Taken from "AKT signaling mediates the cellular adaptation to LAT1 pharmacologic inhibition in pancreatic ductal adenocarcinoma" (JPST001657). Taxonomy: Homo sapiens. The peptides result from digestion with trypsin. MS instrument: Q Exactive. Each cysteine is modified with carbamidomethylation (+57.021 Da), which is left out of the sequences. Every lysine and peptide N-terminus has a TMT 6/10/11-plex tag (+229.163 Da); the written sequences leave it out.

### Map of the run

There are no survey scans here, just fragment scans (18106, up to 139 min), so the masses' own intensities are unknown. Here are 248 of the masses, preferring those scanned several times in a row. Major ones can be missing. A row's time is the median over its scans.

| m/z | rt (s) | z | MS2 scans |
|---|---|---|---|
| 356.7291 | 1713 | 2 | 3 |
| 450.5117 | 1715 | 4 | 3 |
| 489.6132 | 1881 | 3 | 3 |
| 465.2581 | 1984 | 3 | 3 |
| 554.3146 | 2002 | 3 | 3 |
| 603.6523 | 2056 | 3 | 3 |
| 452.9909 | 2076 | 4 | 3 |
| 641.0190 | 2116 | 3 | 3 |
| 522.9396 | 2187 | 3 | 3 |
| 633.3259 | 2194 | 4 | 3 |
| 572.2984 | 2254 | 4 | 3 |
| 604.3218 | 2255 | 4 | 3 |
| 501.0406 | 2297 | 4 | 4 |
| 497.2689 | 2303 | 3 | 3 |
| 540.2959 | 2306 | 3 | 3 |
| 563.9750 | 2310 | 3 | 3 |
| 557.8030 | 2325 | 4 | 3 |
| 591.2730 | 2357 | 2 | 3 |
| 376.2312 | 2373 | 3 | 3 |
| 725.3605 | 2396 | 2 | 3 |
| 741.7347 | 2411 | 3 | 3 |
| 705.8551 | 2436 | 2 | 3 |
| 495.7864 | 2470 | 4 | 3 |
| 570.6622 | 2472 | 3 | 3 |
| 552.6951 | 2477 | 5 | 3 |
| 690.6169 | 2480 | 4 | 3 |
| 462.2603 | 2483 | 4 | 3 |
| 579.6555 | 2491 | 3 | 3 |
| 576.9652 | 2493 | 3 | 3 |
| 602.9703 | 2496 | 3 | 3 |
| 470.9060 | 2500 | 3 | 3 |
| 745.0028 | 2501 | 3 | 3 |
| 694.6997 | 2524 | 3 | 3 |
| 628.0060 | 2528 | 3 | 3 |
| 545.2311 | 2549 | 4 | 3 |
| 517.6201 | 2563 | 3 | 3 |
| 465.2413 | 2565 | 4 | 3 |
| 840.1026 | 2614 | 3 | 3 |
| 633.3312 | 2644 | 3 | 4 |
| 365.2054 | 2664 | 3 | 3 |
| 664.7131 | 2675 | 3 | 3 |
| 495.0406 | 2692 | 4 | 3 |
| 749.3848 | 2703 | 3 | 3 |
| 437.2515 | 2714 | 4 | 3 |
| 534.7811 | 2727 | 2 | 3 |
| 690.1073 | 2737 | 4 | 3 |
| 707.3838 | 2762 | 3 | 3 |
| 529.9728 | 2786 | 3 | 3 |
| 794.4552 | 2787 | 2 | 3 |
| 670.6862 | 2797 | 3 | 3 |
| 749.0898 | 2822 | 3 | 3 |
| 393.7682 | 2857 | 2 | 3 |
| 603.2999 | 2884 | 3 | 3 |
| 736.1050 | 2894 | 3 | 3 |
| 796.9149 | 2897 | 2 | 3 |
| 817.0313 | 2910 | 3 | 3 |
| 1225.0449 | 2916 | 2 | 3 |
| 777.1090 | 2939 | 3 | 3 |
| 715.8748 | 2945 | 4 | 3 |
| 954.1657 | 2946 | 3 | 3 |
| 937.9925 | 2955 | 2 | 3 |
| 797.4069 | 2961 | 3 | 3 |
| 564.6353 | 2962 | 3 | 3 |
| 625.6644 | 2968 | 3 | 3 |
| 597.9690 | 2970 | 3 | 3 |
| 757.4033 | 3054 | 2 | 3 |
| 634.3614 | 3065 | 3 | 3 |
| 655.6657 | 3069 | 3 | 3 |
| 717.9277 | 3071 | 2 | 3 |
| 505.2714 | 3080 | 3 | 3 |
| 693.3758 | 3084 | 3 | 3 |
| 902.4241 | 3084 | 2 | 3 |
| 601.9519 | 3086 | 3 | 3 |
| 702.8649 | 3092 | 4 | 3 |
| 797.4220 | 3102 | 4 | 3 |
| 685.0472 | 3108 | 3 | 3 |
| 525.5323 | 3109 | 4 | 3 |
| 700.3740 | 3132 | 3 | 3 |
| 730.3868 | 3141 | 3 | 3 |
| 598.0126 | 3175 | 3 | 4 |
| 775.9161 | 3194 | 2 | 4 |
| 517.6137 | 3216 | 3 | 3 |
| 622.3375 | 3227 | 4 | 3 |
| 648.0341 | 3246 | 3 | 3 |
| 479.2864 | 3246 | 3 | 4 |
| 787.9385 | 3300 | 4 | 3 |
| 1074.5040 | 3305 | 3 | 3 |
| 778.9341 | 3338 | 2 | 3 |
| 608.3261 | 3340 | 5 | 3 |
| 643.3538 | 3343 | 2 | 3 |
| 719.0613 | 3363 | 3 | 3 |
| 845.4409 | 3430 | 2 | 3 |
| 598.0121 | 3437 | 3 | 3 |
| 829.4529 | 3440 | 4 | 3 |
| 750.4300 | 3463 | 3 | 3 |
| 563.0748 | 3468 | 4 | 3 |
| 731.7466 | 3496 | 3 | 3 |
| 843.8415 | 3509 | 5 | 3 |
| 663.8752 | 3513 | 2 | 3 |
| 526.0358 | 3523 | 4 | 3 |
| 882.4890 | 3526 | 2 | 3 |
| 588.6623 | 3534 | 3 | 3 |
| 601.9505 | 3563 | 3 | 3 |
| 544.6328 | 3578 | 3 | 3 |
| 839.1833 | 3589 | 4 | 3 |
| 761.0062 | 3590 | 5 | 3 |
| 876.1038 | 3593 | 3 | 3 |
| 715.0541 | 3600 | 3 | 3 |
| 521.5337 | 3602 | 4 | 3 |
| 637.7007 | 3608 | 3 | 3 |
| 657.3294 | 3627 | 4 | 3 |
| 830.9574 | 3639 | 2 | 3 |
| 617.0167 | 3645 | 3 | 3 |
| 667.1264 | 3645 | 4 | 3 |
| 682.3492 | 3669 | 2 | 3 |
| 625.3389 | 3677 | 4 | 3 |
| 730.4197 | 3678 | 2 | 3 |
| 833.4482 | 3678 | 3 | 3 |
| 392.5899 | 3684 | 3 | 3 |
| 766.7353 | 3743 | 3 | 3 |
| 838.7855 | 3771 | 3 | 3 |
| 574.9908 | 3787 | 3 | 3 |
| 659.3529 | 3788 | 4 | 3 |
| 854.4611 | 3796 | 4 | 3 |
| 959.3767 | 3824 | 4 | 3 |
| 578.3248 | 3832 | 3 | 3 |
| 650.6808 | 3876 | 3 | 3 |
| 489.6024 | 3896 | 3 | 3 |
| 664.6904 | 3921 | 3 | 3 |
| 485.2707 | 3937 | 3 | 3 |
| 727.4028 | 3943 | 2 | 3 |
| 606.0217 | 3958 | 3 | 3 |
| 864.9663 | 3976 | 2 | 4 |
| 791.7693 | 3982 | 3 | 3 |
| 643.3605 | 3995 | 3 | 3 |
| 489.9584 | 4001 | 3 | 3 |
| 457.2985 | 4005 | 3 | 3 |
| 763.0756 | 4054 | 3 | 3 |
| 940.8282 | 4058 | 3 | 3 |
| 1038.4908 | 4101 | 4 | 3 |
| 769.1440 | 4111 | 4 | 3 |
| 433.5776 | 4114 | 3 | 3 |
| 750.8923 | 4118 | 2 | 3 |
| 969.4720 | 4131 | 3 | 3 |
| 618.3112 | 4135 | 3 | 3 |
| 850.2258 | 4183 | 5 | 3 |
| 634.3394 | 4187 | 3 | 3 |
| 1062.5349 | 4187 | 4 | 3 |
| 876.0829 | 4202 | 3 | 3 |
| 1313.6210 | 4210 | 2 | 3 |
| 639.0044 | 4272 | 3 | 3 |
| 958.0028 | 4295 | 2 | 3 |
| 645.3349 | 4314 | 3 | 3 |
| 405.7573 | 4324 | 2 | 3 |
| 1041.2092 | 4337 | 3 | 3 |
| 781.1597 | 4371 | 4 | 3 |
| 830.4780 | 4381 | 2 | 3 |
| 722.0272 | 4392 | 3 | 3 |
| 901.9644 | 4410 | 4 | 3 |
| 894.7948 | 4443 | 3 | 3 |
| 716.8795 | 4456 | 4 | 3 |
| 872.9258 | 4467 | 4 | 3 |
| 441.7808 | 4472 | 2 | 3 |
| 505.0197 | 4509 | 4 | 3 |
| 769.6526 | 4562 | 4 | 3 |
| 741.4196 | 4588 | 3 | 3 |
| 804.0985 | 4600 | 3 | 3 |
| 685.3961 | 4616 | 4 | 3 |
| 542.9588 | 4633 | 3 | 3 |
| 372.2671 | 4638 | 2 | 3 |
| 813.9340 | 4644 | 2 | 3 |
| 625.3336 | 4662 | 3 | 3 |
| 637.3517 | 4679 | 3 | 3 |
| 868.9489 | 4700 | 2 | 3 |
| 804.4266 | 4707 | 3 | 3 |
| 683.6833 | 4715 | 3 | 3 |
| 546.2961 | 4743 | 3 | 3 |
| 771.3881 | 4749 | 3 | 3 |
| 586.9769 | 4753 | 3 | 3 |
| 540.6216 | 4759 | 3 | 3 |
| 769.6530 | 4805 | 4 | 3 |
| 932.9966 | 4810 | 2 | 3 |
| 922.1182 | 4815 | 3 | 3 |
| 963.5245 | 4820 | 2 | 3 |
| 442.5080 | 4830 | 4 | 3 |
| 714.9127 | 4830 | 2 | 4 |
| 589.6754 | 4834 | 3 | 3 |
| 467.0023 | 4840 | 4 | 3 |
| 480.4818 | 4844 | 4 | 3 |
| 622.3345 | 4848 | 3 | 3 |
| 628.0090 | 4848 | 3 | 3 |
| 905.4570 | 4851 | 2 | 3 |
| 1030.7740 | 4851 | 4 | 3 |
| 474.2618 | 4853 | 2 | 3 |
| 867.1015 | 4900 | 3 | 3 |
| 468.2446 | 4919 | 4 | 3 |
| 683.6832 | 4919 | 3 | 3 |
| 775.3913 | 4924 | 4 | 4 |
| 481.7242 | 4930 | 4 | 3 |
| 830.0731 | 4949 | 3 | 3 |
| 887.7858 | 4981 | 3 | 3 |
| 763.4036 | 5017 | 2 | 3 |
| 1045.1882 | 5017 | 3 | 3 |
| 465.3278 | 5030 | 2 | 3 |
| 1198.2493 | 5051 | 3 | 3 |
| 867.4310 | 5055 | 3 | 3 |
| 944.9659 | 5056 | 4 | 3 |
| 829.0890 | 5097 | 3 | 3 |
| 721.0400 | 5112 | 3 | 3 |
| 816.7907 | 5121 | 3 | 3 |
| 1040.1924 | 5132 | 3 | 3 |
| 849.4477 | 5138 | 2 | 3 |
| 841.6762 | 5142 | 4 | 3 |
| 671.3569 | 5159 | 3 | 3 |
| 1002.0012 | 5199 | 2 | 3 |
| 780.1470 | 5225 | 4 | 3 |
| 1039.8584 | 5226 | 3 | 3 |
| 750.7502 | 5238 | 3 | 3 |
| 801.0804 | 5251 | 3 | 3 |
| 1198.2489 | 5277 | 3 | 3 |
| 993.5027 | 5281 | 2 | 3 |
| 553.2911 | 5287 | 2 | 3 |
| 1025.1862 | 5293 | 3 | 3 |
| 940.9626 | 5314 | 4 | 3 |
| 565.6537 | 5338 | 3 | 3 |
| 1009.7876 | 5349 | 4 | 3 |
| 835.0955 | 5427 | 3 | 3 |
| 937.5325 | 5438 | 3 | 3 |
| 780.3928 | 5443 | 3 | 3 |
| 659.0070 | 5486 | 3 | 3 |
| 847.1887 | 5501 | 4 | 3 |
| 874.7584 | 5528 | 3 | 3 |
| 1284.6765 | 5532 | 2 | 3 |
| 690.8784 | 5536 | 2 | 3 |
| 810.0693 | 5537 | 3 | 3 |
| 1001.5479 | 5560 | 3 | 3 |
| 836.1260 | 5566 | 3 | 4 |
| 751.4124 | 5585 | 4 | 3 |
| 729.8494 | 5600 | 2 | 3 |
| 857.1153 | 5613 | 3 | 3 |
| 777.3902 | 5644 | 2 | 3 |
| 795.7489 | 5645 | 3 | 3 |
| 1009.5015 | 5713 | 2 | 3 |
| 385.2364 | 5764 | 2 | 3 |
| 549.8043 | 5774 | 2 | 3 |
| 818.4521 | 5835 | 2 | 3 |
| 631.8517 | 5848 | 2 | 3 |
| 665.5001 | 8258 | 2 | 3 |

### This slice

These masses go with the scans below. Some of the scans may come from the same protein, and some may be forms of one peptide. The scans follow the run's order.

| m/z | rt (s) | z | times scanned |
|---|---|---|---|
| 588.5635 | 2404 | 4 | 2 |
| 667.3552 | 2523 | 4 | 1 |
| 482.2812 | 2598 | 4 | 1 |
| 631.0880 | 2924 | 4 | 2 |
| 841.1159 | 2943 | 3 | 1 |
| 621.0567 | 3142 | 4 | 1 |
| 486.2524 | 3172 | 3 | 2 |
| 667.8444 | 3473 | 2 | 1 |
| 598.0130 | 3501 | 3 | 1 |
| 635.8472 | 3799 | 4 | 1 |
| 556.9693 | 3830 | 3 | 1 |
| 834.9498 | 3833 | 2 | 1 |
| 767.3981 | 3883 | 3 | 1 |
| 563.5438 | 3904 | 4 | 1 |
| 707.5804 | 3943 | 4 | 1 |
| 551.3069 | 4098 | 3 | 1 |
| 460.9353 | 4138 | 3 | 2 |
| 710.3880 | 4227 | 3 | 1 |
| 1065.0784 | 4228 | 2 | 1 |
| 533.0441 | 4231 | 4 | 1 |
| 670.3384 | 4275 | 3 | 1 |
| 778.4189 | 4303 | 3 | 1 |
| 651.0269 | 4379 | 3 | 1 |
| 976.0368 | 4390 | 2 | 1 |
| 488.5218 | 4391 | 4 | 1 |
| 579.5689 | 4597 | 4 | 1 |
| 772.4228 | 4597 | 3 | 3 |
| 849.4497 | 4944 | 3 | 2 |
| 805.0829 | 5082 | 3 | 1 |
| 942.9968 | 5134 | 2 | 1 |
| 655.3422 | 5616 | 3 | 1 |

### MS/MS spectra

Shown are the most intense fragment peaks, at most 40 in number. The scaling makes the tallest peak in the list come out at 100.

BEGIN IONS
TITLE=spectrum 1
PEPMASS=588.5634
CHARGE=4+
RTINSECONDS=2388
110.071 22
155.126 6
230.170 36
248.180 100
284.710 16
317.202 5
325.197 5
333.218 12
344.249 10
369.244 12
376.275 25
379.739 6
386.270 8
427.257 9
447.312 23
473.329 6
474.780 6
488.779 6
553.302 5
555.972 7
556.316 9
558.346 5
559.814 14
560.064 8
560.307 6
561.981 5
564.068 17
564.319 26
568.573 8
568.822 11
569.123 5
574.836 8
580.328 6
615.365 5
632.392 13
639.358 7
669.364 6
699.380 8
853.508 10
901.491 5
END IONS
Peptide call: none found

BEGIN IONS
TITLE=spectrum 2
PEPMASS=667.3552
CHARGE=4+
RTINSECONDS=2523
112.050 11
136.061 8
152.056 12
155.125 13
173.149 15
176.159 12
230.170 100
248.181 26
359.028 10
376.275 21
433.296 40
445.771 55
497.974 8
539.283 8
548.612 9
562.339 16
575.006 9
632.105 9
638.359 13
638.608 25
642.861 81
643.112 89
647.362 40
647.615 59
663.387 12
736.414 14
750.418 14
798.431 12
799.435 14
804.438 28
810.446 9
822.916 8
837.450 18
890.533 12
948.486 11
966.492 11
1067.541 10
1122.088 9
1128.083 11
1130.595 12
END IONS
Peptide call: SKTDGS[Phospho]QKTESSTEGK
Est. probability: 0.90
Alternatives: SKTDGSQKT[Phospho]ESSTEGK [0.05]
From: Matrin-3 (MATR3, P43243)
Ion assignments for the leading candidate:
tag ion 230.170
precursor-98^4 M+1 643.112
precursor-98^4 642.861
b_4^2 445.771
y_2 433.296
y_1 376.275
y_6 837.450
y_3 562.339
y_5 750.418
b_4 890.533
y_4 663.387
y_7-18 948.486
y_7 966.492
y_8 1067.541

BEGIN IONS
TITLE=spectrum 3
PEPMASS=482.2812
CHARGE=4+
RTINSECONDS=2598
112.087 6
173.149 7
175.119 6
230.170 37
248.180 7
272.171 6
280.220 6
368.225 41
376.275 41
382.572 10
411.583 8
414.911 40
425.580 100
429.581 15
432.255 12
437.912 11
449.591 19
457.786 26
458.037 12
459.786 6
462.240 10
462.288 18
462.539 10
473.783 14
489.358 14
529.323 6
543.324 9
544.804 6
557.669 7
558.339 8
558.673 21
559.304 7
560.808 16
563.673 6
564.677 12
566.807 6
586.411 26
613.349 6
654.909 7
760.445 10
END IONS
Peptide call: KETERAS[Phospho]PIK
Est. probability: 0.98
From: Microtubule-associated protein 4 (MAP4, P27816)
Ion assignments:
b_5^3 368.225
y_1 376.275
tag ion 230.170
precursor-98^4 457.786
y_3 586.411
b_4^2 473.783
y_2 489.358
precursor-98^4 M+1 458.037
b_5-17^2 543.324
imm(R-17) 112.087

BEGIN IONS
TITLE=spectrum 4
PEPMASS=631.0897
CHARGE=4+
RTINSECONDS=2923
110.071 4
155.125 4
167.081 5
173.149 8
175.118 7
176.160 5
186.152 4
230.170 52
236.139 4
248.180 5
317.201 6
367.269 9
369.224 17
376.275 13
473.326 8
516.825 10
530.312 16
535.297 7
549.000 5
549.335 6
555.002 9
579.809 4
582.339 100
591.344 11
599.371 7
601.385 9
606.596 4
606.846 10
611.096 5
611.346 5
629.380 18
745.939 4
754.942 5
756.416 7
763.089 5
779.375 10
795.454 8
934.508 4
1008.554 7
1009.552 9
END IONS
Peptide call: SYSPDGKES[Phospho]PSDKK
Est. probability: 0.75
Alternatives: SYS[Phospho]PDGKESPSDKK [0.05]; SY[Phospho]SPDGKESPSDKK [0.05]
From: Matrin-3 (MATR3, P43243)
Ion assignments for the leading candidate:
tag ion 230.170
y_1 376.275
y_5^2 516.825
b_5 779.375
precursor-98^4 M+1 606.846
y_2^2 367.269
b_1 317.201
precursor-98^4 606.596

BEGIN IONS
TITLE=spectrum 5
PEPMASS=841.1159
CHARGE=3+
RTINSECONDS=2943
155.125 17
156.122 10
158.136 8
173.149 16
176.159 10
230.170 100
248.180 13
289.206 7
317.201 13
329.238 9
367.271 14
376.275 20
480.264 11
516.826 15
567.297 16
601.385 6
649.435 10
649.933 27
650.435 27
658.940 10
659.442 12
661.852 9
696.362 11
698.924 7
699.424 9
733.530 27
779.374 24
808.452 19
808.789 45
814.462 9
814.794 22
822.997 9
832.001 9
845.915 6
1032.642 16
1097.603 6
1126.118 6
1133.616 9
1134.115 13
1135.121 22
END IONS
Peptide call: SYSPDGKES[Phospho]PSDKK
Est. probability: 0.99
From: Matrin-3 (MATR3, P43243)
Ion assignments:
tag ion 230.170
precursor-98^3 M+1 808.789
y_2 733.530
b_5 779.374
y_1 376.275
precursor-98^3 808.452
y_5 1032.642
b_3 567.297
y_5^2 516.826
y_2^2 367.271
b_1 317.201
b_9-98^2 696.362
b_2 480.264
y_9-98^2 822.997
b_8^2 661.852
a_1 289.206
b_12-98^2 845.915

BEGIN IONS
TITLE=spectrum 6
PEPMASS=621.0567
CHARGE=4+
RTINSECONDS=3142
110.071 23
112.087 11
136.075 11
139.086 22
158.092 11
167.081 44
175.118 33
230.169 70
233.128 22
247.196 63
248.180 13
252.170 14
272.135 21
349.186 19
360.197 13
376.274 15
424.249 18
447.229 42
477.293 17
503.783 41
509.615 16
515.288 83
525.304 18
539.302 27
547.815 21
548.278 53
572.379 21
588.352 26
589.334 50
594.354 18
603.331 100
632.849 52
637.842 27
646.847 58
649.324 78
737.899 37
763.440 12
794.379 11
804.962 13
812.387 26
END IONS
Peptide call: GHLSRPEAQSLS[Phospho]PYTTSANR
Est. probability: 0.95
From: Metastasis-associated protein MTA2 (MTA2, O94776)
Ion assignments:
b_9^2 603.331
y_6 649.324
tag ion 230.169
b_10^2 646.847
y_5 548.278
y_4 447.229
b_7^2 503.783
b_12-98^2 737.899
y_1 175.118
b_8^2 539.302
b_10-18^2 637.842
y_7 812.387
imm(H) 110.071
y_2-17 272.135
b_2 424.249
y_3 360.197
b_5-17 763.440
y_1-17 158.092
imm(R-17) 112.087
y_7-18 794.379
imm(Y) 136.075

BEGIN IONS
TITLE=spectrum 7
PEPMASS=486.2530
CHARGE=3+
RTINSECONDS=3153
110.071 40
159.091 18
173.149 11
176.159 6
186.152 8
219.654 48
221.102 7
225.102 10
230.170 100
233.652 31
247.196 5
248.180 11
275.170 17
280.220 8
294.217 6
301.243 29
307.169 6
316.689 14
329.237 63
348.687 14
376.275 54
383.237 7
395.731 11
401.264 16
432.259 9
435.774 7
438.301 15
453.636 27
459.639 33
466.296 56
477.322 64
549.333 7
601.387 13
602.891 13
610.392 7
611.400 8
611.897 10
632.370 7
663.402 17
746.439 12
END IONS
Peptide call: VHM[Oxidation]T[Phospho]WTK
Est. probability: 0.99
From: Solute carrier family 12 member 6 (SLC12A6, Q9UHW9)
Ion assignments:
tag ion 230.170
y_2 477.322
b_1 329.237
b_2 466.296
y_1 376.275
imm(H) 110.071
b_2^2 233.652
a_1 301.243
imm(W) 159.091
y_3 663.402
a_2 438.301
b_4-98^2 348.687
y_4-98 746.439
b_3-64 549.333
b_3^2 307.169

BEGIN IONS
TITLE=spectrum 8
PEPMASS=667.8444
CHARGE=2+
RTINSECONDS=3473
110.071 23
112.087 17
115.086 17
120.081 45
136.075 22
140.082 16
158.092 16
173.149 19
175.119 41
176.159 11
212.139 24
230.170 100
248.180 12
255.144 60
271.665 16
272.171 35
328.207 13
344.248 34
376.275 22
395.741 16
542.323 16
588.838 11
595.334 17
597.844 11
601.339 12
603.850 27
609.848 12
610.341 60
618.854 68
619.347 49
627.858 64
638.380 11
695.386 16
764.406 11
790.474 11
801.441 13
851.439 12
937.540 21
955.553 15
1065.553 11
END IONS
Peptide call: RSS[Phospho]LYFPR
Est. probability: 0.95
From: F-BAR and double SH3 domains protein 2 (FCHSD2, O94868)
Ion assignments:
tag ion 230.170
precursor-98^2 618.854
y_2-17 255.144
imm(F) 120.081
y_1 175.119
y_2 272.171
imm(Y) 136.075
imm(R-17) 112.087
b_3-98 542.323
y_1-17 158.092
y_5 695.386
b_4-98^2 328.207
y_7-98 851.439
y_6-98 764.406

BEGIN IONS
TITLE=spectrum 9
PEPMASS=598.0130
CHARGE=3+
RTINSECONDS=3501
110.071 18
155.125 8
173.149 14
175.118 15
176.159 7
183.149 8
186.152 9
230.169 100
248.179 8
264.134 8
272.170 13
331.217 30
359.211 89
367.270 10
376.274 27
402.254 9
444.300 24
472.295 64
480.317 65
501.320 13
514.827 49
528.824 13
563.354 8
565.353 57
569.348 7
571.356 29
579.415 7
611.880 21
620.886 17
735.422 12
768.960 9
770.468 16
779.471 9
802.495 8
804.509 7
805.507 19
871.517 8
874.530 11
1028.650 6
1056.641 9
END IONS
Peptide call: ELPPS[Phospho]PEKK
Est. probability: 0.99
From: Microtubule-associated protein 4 (MAP4, P27816)
Ion assignments:
tag ion 230.169
b_1 359.211
y_4^2 480.317
b_2 472.295
precursor-98^3 565.353
y_5-98^2 514.827
a_1 331.217
y_1 376.274
a_2 444.300
y_7-98^2 611.880
b_5-98 735.422
y_2^2 367.270
y_6-98^2 563.354
b_3 569.348
y_5-98 1028.650

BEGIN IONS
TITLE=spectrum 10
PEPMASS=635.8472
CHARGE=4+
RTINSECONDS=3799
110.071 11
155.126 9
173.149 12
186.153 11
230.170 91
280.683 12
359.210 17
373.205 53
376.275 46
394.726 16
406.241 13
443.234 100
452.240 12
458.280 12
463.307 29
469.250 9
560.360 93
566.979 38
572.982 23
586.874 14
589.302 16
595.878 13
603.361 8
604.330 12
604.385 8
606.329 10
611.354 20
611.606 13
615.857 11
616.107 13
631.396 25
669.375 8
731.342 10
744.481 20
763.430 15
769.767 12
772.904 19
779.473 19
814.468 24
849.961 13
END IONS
Peptide call: ETERAS[Phospho]PIKMDLAPSK
Est. probability: 0.99
From: Microtubule-associated protein 4 (MAP4, P27816)
Ion assignments:
b_6-98^2 443.234
y_3 560.360
tag ion 230.170
b_4^2 373.205
y_1 376.275
y_2 463.307
y_4 631.396
internal PIKMD 814.468
y_5 744.481
precursor-98^4 611.354
y_10^2 779.473
b_1 359.210
b_3 589.302
b_11-98^2 849.961
precursor-98^4 M+1 611.606
internal KMD 604.330
y_3^2 280.683

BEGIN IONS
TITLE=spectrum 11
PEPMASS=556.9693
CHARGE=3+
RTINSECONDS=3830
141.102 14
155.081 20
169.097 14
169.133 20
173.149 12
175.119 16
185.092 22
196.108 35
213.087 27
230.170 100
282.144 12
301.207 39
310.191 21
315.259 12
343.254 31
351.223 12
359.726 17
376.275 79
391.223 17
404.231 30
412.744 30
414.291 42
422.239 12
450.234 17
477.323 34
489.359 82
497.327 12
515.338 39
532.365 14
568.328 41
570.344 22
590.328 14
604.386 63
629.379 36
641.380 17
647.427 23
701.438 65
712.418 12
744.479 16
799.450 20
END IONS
Peptide call: LATNT[Phospho]SAPDLK
Est. probability: 0.60
Alternatives: LATNTS[Phospho]APDLK [0.35]
From: Microtubule-associated protein 4 (MAP4, P27816)
Ion assignments for the leading candidate:
tag ion 230.170
y_2 489.359
y_1 376.275
y_4 701.438
y_3 604.386
b_2 414.291
b_3 515.338
b_4 629.379
b_1 343.254
internal PD 213.087
internal PD-28 185.092
b_6-98 799.450
internal AP 169.097
internal AP-28 141.102
b_3-18 497.327
b_5-98 712.418
y_4^2 351.223
a_1 315.259

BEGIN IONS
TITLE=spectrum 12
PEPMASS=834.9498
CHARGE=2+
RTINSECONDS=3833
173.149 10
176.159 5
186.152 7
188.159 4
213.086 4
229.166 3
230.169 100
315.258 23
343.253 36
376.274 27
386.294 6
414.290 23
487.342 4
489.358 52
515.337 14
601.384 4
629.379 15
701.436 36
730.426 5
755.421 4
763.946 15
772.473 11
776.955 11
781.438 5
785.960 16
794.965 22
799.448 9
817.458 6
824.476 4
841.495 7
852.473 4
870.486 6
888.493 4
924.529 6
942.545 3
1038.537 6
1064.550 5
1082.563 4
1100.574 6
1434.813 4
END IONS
Peptide call: LATNTS[Phospho]APDLK
Est. probability: 0.99
From: Microtubule-associated protein 4 (MAP4, P27816)
Ion assignments:
tag ion 230.169
y_2 489.358
y_4 701.436
b_1 343.253
y_1 376.274
b_2 414.290
a_1 315.258
precursor-98^2 785.960
b_4 629.379
b_3 515.337
y_5 772.473
b_6-98 799.448
y_6-98 841.495
a_2 386.294
b_7-98 870.486
b_5 730.426
b_9-98 1082.563
a_4 601.384
a_3 487.342
internal PD 213.086
y_7-98 942.545

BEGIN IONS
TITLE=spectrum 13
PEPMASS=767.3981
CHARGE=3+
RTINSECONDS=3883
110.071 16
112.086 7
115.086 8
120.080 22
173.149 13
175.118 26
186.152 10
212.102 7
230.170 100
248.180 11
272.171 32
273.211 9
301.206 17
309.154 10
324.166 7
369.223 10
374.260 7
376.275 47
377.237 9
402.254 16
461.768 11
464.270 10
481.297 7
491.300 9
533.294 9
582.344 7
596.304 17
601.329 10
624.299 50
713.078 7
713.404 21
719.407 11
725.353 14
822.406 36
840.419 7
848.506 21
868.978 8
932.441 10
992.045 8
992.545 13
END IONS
Peptide call: ATPM[Oxidation]PS[Phospho]RPSTTPFIDK
Est. probability: 0.30
Alternatives: ATPM[Oxidation]PSRPSTT[Phospho]PFIDK [0.30]; ATPM[Oxidation]PSRPS[Phospho]TTPFIDK [0.05]; ATPM[Oxidation]PSRPST[Phospho]TPFIDK [0.05]
From: Microtubule-associated protein 4 (MAP4, P27816), if the peptide is right
Ion assignments for the leading candidate:
tag ion 230.170
y_1 376.275
imm(F) 120.080
y_5 848.506
b_1 301.206
b_2 402.254
a_1 273.211
y_2 491.300
b_4-64 582.344
imm(R-17) 112.086
a_2 374.260
b_3-18 481.297

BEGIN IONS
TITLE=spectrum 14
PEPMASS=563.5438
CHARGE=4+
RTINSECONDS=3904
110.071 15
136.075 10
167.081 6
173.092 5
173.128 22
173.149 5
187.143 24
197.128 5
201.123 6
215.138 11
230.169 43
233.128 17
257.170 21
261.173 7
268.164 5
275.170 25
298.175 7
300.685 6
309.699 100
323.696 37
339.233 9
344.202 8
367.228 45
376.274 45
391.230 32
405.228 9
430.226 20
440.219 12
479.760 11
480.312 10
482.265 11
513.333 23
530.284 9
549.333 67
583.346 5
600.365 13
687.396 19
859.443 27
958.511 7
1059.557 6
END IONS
Peptide call: HLS[Phospho]PYATLTVGDSSHK
Est. probability: 0.99
From: Extended synaptotagmin-1 (ESYT1, Q9BSJ8)
Ion assignments:
b_3-98 549.333
y_1 376.274
b_1 367.228
tag ion 230.169
b_4-98^2 323.696
y_6 859.443
b_3-98^2 275.170
internal TL-28 187.143
y_2 513.333
internal TV-28 173.128
y_2^2 257.170
y_6^2 430.226
y_4 687.396
imm(H) 110.071
y_3 600.365
internal TL 215.138
y_7^2 479.760
b_2 480.312
imm(Y) 136.075
a_1 339.233
b_5-98^2 405.228
y_8^2 530.284
y_4^2 344.202
y_7 958.511
y_3^2 300.685
y_8 1059.557
internal TV 201.123
internal AT 173.092
internal TL-18 197.128

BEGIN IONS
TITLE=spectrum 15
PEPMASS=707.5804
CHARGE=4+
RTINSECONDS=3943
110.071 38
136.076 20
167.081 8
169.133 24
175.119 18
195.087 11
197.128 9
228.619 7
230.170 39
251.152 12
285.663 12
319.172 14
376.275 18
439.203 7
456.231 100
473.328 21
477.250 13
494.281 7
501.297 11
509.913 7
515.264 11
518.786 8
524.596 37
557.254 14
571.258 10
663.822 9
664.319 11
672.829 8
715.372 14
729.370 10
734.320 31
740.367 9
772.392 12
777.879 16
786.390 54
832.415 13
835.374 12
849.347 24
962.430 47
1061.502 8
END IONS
Peptide call: RDS[Phospho]FDDRGPSLNPVLDYDHGSR
Est. probability: 0.98
From: Matrin-3 (MATR3, P43243)
Ion assignments:
y_4 456.231
b_12-98^2 786.390
y_8 962.430
tag ion 230.170
imm(H) 110.071
y_6 734.320
y_7 849.347
internal PV-28 169.133
imm(Y) 136.076
y_1 175.119
b_12^3 557.254
y_3 319.172
b_5-98 832.415
b_2^2 251.152
b_12^2 835.374
b_3-98^2 285.663
b_2 501.297
internal HG 195.087
y_5 571.258
b_11-98^2 729.370
internal PV 197.128
b_10-98^2 672.829
y_9 1061.502
y_4-17 439.203
y_4^2 228.619

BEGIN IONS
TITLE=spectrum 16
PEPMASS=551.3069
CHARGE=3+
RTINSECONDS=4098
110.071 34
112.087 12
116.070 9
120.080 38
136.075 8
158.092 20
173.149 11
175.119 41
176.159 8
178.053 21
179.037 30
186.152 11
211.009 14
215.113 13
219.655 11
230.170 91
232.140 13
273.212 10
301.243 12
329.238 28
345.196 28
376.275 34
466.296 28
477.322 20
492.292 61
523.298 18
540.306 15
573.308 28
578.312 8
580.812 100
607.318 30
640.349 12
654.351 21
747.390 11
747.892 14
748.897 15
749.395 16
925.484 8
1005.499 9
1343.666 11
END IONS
Peptide call: DLDKDDFLGR
Est. probability: 0.99
From: Extended synaptotagmin-1 (ESYT1, Q9BSJ8)
Ion assignments:
b_6^2 580.812
tag ion 230.170
y_4 492.292
y_1 175.119
imm(F) 120.080
y_5 607.318
b_3 573.308
b_1 345.196
b_7^2 654.351
y_1-17 158.092
b_5^2 523.298
y_7^2 540.306
y_2-17 215.113
y_2 232.140
imm(R-17) 112.087

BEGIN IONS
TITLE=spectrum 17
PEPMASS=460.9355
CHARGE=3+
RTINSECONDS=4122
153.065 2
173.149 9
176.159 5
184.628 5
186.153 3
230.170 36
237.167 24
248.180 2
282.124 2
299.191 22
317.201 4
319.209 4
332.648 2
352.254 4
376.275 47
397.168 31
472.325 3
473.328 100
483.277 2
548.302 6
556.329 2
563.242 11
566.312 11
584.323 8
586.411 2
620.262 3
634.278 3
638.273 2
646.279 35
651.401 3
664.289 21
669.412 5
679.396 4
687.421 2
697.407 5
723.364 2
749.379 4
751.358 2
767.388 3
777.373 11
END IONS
Peptide call: S[Phospho]PSTLLPK
Est. probability: 0.98
From: Microtubule-associated protein 4 (MAP4, P27816)
Ion assignments:
y_2 473.328
y_1 376.275
tag ion 230.170
b_1 397.168
y_2^2 237.167
b_4-18 664.289
b_5-18 777.373
b_3-18 563.242
b_4-98 584.323
b_5-98 697.407
y_3 586.411
b_3-98 483.277

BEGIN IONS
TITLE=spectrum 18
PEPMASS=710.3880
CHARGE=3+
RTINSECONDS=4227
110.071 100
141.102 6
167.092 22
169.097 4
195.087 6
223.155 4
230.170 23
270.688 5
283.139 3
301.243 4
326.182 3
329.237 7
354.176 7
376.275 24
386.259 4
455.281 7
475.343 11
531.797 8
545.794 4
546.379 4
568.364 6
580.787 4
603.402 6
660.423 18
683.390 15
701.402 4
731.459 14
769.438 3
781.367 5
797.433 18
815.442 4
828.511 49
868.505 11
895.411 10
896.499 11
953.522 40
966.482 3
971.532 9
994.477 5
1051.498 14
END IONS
Peptide call: VGS[Phospho]LDNVGHLPAGGAVK
Est. probability: 0.99
From: Microtubule-associated protein 4 (MAP4, P27816)
Ion assignments:
imm(H) 110.071
y_7 828.511
b_8-98 953.522
y_1 376.275
tag ion 230.170
internal GH-28 167.092
b_6-98 797.433
y_5 660.423
b_5-98 683.390
y_6 731.459
b_8 1051.498
b_7-98 896.499
y_2 475.343
b_6 895.411
b_1 329.237
internal PAGGA 354.176
b_3-98 455.281
internal PA-28 141.102
internal GH 195.087
b_4-98 568.364
y_4 603.402
b_7 994.477
b_5 781.367
internal PA 169.097
a_1 301.243
y_3 546.379
b_9-98^2 545.794
b_2 386.259
internal PAGG 283.139
a_7 966.482

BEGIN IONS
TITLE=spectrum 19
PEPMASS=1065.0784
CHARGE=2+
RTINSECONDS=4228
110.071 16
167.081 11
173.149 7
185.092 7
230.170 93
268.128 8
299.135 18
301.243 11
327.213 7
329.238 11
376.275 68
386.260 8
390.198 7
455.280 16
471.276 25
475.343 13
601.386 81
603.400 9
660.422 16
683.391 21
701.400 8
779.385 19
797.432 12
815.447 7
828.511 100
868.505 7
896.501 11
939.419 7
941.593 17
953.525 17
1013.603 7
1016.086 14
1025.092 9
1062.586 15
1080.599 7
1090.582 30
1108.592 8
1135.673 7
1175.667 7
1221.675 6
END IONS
Same neutral mass as scan 18, in a different charge state and at about the same time. Recurring here: scan 18's b_1, b_2, y_1, y_2, y_4, y_5 and y_7.
Peptide call: VGS[Phospho]LDNVGHLPAGGAVK
Est. probability: 0.99
From: Microtubule-associated protein 4 (MAP4, P27816)
Ion assignments:
y_7 828.511
tag ion 230.170
y_1 376.275
b_9-98 1090.582
b_5-98 683.391
b_8-98 953.525
y_8 941.593
b_3-98 455.280
imm(H) 110.071
y_5 660.422
precursor-98^2 1016.086
y_2 475.343
b_6-98 797.432
b_1 329.238
a_1 301.243
b_7-98 896.501
y_4 603.400
b_2 386.260
y_10 1135.673

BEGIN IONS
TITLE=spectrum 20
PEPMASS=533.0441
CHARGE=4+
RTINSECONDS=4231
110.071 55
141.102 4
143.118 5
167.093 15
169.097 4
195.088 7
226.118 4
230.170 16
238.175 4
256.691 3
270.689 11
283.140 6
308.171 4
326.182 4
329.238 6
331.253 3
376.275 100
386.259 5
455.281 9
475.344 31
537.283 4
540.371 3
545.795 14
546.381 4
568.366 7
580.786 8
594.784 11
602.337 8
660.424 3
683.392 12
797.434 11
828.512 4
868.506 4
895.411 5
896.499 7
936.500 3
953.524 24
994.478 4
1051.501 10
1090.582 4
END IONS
The same neutral mass as scan 19, at another charge and at about the same time. Shared peaks include scan 19's b_1, b_2, y_1, y_2, y_5 and y_7.
Peptide call: VGS[Phospho]LDNVGHLPAGGAVK
Est. probability: 0.99
From: Microtubule-associated protein 4 (MAP4, P27816)
Ion assignments:
y_1 376.275
imm(H) 110.071
y_2 475.344
b_8-98 953.524
tag ion 230.170
internal GH-28 167.093
b_9-98^2 545.795
b_5-98 683.392
b_6-98 797.434
b_9^2 594.784
b_8 1051.501
b_3-98 455.281
b_10-98^2 602.337
internal GH 195.088
b_7-98 896.499
b_4-98 568.366
internal PAGG 283.140
b_1 329.238
b_2 386.259
b_6 895.411
internal PA 169.097
internal GHL 308.171
internal PA-28 141.102
b_9-98 1090.582
y_2^2 238.175
b_7 994.478
y_7 828.512
internal PAG 226.118
y_3 546.381
y_5 660.424

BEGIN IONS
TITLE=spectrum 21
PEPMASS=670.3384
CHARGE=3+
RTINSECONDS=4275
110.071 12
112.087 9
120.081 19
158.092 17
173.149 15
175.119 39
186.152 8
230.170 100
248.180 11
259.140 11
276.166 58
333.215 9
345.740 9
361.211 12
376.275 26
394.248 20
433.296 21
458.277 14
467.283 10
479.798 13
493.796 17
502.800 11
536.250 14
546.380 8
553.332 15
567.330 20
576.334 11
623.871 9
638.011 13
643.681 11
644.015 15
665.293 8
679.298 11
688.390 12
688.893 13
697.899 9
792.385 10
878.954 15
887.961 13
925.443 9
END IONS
Peptide call: MKS[Phospho]QAFIEMETR
Est. probability: 0.99
From: Matrin-3 (MATR3, P43243)
Ion assignments:
tag ion 230.170
y_2 276.166
y_1 175.119
b_6-98^2 567.330
b_3-98^2 394.248
imm(F) 120.081
b_5-98^2 493.796
y_1-17 158.092
y_4 536.250
b_4-98^2 458.277
b_8-98^2 M+1 688.893
b_8-98^2 688.390
b_1 361.211
y_2-17 259.140
b_7-98^2 623.871
a_1 333.215
y_7 925.443
imm(R-17) 112.087
y_5 665.293

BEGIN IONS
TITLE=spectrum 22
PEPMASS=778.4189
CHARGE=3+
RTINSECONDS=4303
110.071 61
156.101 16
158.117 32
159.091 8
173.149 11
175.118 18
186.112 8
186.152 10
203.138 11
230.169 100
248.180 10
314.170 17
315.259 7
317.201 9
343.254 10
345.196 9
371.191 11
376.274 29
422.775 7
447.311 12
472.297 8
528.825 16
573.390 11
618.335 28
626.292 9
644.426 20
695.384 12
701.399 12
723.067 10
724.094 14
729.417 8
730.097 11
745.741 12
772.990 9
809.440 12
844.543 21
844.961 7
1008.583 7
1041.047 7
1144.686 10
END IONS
Peptide call: no reliable match

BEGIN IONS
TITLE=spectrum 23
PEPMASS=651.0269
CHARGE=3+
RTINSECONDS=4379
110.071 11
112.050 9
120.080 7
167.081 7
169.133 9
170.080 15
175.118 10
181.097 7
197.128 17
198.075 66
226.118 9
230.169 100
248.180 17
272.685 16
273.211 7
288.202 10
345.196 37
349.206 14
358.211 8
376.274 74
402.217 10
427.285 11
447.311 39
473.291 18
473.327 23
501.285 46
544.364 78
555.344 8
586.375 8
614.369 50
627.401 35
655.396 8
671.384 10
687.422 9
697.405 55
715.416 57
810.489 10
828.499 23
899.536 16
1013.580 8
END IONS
Peptide call: DGVLTLANNVT[Phospho]PAK
Est. probability: 0.99
From: Microtubule-associated protein 4 (MAP4, P27816)
Ion assignments:
tag ion 230.169
y_3 544.364
y_1 376.274
b_5 715.416
b_5-18 697.405
b_4 614.369
b_3 501.285
y_2 447.311
b_1 345.196
y_4-98 627.401
b_6 828.499
a_3 473.291
y_3^2 272.685
b_7 899.536
b_2 402.217
b_6-18 810.489
a_5 687.422
a_4 586.375
b_8 1013.580

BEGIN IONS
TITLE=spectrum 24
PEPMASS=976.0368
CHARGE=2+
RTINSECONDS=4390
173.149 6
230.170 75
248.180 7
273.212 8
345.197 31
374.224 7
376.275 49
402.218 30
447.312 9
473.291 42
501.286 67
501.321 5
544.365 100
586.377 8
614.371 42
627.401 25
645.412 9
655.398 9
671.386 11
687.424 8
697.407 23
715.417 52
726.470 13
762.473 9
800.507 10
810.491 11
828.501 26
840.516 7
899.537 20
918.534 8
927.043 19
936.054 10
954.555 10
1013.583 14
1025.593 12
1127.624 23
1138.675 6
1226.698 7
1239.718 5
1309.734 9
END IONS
The same neutral mass as scan 23, in a different charge state and at about the same time. The peaks in common include scan 23's b_4, b_5, b_6, b_7, b_8, y_1, y_2 and y_3.
Peptide call: DGVLTLANNVT[Phospho]PAK
Est. probability: 0.99
From: Microtubule-associated protein 4 (MAP4, P27816)
Ion assignments:
y_3 544.365
tag ion 230.170
b_3 501.286
b_5 715.417
y_1 376.275
a_3 473.291
b_4 614.371
b_1 345.197
b_2 402.218
b_6 828.501
y_4-98 627.401
b_9 1127.624
b_5-18 697.407
b_7 899.537
precursor-98^2 927.043
b_8 1013.583
y_5-98 726.470
y_8-98 1025.593
b_6-18 810.491
y_7-98 954.555
a_6 800.507
b_11-98 1309.734
y_2 447.312
a_5 687.424
a_4 586.377
b_10 1226.698
y_6-98 840.516
a_2 374.224
y_9-98 1138.675
y_10-98 1239.718

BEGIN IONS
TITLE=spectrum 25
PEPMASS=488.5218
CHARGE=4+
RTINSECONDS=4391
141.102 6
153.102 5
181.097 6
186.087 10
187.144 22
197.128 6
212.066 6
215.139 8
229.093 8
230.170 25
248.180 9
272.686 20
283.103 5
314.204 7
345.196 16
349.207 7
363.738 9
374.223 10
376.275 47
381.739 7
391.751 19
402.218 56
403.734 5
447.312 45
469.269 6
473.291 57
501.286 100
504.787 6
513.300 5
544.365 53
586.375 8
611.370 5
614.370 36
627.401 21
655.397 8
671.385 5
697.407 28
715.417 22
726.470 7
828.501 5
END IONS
The same neutral mass as scan 23, in a different charge state and at about the same time. Recurring here: scan 23's b_3, b_4, b_5, b_6, y_1, y_2, y_3 and y_3^2.
Peptide call: DGVLTLANNVT[Phospho]PAK
Est. probability: 0.99
From: Microtubule-associated protein 4 (MAP4, P27816)
Ion assignments:
b_3 501.286
a_3 473.291
b_2 402.218
y_3 544.365
y_1 376.275
y_2 447.312
b_4 614.370
b_5-18 697.407
tag ion 230.170
b_5 715.417
internal LT-28 187.144
y_4-98 627.401
y_3^2 272.686
b_1 345.196
a_2 374.223
internal AN 186.087
y_5-98^2 363.738
internal LT 215.139
internal NN 229.093
a_4 586.375
y_4-98^2 314.204
y_5-98 726.470
internal LT-18 197.128
y_8-98^2 513.300
b_6 828.501

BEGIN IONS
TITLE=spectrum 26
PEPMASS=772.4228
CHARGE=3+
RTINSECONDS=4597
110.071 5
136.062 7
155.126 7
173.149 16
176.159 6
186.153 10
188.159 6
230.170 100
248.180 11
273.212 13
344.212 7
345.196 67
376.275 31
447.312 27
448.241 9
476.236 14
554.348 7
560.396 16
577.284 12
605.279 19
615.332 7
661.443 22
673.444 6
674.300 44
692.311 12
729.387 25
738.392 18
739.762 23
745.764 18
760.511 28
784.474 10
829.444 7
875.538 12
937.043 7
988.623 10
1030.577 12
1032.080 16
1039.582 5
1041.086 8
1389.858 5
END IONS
Peptide call: DMESPT[Phospho]KLDVTLAK
Est. probability: 0.65
Alternatives: DMES[Phospho]PTKLDVTLAK [0.35]
From: Microtubule-associated protein 4 (MAP4, P27816)
Ion assignments for the leading candidate:
tag ion 230.170
b_1 345.196
b_4-18 674.300
y_1 376.275
y_5 760.511
y_2 447.312
b_9-98^2 729.387
precursor-98^3 739.762
y_4 661.443
b_3 605.279
y_3 560.396
b_2 476.236
y_6 875.538
a_3 577.284
b_4 692.311
y_7 988.623
a_2 448.241
b_11-98^2 829.444
y_13-98^2 937.043
b_7-98^2 615.332
y_8^2 673.444

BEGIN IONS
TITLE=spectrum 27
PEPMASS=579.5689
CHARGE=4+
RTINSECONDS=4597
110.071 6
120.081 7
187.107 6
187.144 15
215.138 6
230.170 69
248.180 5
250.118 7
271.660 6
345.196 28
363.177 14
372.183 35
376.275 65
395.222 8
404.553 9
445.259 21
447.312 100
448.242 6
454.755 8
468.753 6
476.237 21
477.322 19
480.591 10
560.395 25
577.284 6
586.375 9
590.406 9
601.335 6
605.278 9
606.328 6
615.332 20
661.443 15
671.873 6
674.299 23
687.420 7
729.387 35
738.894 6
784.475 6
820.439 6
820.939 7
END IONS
Peptide call: DMES[Phospho]PTKLDVTLAK
Est. probability: 0.95
From: Microtubule-associated protein 4 (MAP4, P27816)
Ion assignments:
y_2 447.312
tag ion 230.170
y_1 376.275
b_9-98^2 729.387
b_1 345.196
y_3 560.395
b_4-98 674.299
b_2 476.237
b_7-98^2 615.332
internal TL-28 187.144
y_4 661.443
b_3 605.278
internal KLD 586.375
internal TKLD 687.420
b_8-98^2 671.873
internal TL 215.138
internal PTKLD 784.475
a_2 448.242
a_3 577.284

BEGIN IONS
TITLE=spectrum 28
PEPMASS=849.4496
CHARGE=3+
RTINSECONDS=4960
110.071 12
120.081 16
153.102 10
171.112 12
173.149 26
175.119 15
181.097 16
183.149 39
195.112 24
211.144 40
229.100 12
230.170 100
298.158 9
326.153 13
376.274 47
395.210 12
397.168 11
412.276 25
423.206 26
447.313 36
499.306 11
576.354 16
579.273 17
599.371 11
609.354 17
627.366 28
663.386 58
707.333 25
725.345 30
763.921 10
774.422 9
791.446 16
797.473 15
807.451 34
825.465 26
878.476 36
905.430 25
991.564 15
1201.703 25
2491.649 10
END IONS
Peptide call: S[Phospho]LSQPTPPPMPILSQSEAK
Est. probability: 0.99
From: Microtubule-actin cross-linking factor 1, isoforms 1/2/3/4/5 (MACF1, Q9UPN3)
Ion assignments:
tag ion 230.170
y_4 663.386
y_1 376.274
internal PI 211.144
internal PI-28 183.149
y_6 878.476
y_2 447.313
b_4 725.345
b_4-98 627.366
b_6-98 825.465
internal PPPM 423.206
b_4-18 707.333
b_2-98 412.276
b_6-18 905.430
y_9 1201.703
internal PP 195.112
b_3-18 579.273
y_5 791.446
y_3 576.354
y_7 991.564
internal PPM 326.153
internal PM 229.100
b_1 397.168
b_3-98 499.306
y_12^2 763.921
y_5-17 774.422

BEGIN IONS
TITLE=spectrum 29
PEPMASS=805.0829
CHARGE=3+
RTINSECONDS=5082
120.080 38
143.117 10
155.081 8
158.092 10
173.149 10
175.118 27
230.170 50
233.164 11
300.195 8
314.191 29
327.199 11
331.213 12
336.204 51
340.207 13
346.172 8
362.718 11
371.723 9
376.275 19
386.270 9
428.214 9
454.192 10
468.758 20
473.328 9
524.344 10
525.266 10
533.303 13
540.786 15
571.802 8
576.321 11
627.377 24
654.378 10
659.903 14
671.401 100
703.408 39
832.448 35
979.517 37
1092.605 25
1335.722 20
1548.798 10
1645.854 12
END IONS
Peptide call: RTTT[Phospho]PPDSGVLFEGLGISTR
Est. probability: 0.75
Alternatives: RTT[Phospho]TPPDSGVLFEGLGISTR [0.10]
From: E3 ubiquitin-protein ligase Topors (TOPORS, Q9NS56)
Ion assignments for the leading candidate:
b_4-98 671.401
b_4-98^2 336.204
tag ion 230.170
y_7 703.408
imm(F) 120.080
y_9 979.517
y_8 832.448
y_1 175.118
y_10 1092.605
y_13 1335.722
y_5 533.303
internal PPDSG 454.192
y_1-17 158.092
b_1 386.270
y_3-17 346.172

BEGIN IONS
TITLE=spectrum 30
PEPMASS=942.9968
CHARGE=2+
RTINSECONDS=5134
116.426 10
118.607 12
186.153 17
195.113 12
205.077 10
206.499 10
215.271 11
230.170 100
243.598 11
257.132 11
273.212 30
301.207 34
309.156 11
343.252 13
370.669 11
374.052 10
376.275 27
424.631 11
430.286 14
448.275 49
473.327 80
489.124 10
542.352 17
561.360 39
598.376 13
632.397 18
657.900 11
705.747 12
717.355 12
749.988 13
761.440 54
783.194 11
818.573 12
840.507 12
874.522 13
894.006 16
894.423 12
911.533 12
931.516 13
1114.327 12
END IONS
Peptide call: AFLAELEQNS[Phospho]PK
Est. probability: 0.99
From: Microtubule-actin cross-linking factor 1, isoforms 1/2/3/4/5 (MACF1, Q9UPN3)
Ion assignments:
tag ion 230.170
y_2 473.327
b_5 761.440
b_2 448.275
b_3 561.360
b_1 301.207
a_1 273.212
y_1 376.275
b_4 632.397
y_3-98 542.352
precursor-98^2 894.006
b_6 874.522

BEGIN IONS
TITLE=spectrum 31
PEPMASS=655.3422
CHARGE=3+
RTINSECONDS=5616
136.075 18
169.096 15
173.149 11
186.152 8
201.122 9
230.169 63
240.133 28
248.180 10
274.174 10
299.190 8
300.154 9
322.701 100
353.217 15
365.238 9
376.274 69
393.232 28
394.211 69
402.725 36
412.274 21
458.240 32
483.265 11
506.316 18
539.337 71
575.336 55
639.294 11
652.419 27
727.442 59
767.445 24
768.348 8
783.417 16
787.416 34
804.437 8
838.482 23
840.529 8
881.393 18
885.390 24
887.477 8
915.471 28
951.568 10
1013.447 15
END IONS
Peptide call: YIS[Phospho]PDQLADLYK
Est. probability: 0.99
From: Alpha-enolase (ENO1, P06733)
Ion assignments:
y_2 539.337
y_1 376.274
tag ion 230.169
b_3-98 575.336
b_5-98 787.416
b_1 393.232
b_6-98 915.471
y_3 652.419
y_4 767.445
b_5 885.390
y_5 838.482
imm(Y) 136.075
b_2 506.316
b_6 1013.447
y_6 951.568
internal LAD 300.154
a_1 365.238

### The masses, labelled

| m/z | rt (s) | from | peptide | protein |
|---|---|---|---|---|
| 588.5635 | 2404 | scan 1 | unknown | - |
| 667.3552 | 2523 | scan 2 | SKTDGS[Phospho]QKTESSTEGK (site uncertain) | MATR3 |
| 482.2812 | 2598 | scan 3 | KETERAS[Phospho]PIK | MAP4 |
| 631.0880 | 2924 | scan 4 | SYSPDGKES[Phospho]PSDKK (site uncertain) | MATR3 |
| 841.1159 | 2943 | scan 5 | SYSPDGKES[Phospho]PSDKK | MATR3 |
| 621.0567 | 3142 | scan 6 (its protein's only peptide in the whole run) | GHLSRPEAQSLS[Phospho]PYTTSANR | MTA2 (rests on one peptide) |
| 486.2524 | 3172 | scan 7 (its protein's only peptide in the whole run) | VHM[Oxidation]T[Phospho]WTK | SLC12A6 (rests on one peptide) |
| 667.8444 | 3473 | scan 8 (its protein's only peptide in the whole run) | RSS[Phospho]LYFPR | FCHSD2 (rests on one peptide) |
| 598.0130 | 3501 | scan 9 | ELPPS[Phospho]PEKK | MAP4 |
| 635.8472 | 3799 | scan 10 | ETERAS[Phospho]PIKMDLAPSK | MAP4 |
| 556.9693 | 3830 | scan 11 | LATNT[Phospho]SAPDLK (site uncertain) | MAP4 |
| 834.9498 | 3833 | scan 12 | LATNTS[Phospho]APDLK | MAP4 |
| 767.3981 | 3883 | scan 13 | ATPM[Oxidation]PS[Phospho]RPSTTPFIDK (only a guess) | MAP4, if the peptide is right |
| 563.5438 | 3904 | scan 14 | HLS[Phospho]PYATLTVGDSSHK | ESYT1 |
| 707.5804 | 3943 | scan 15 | RDS[Phospho]FDDRGPSLNPVLDYDHGSR | MATR3 |
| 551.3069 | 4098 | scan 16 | DLDKDDFLGR | ESYT1 |
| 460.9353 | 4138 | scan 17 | S[Phospho]PSTLLPK | MAP4 |
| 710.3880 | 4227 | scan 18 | VGS[Phospho]LDNVGHLPAGGAVK | MAP4 |
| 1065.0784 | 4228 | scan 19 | VGS[Phospho]LDNVGHLPAGGAVK | MAP4 |
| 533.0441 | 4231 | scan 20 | VGS[Phospho]LDNVGHLPAGGAVK | MAP4 |
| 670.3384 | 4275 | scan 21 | MKS[Phospho]QAFIEMETR | MATR3 |
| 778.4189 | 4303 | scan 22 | unknown | - |
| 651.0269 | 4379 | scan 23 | DGVLTLANNVT[Phospho]PAK | MAP4 |
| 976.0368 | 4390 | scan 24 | DGVLTLANNVT[Phospho]PAK | MAP4 |
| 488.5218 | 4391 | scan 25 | DGVLTLANNVT[Phospho]PAK | MAP4 |
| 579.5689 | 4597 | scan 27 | DMES[Phospho]PTKLDVTLAK | MAP4 |
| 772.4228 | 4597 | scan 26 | DMESPT[Phospho]KLDVTLAK (site uncertain) | MAP4 |
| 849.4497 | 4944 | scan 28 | S[Phospho]LSQPTPPPMPILSQSEAK | MACF1 |
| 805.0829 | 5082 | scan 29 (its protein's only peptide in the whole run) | RTTT[Phospho]PPDSGVLFEGLGISTR (site uncertain) | TOPORS (rests on one peptide) |
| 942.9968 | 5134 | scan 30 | AFLAELEQNS[Phospho]PK | MACF1 |
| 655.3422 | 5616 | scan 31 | YIS[Phospho]PDQLADLYK | ENO1 |

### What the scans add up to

- Scans 2, 4, 5, 15 and 21: 4 peptides of Matrin-3 (MATR3, P43243). These scans cover residues 186-207, 531-542 and 596-625 of its 847 residues.
- Scans 3, 9, 10, 11, 12, 17, 18, 19, 20, 23, 24, 25, 26 and 27: 8 peptides of Microtubule-associated protein 4 (MAP4, P27816). These scans cover residues 277-290, 352-368, 561-574, 692-700, 825-832, 923-933 and 1071-1087 of its 1152 residues. Scan 13 may belong here too.
- Scans 14 and 16: 2 peptides of Extended synaptotagmin-1 (ESYT1, Q9BSJ8). These scans cover residues 724-733 and 818-833 of its 1104 residues.
- Scans 28 and 30: 2 peptides of Microtubule-actin cross-linking factor 1, isoforms 1/2/3/4/5 (MACF1, Q9UPN3). These scans cover residues 4512-4523 and 6967-6985 of its 7388 residues.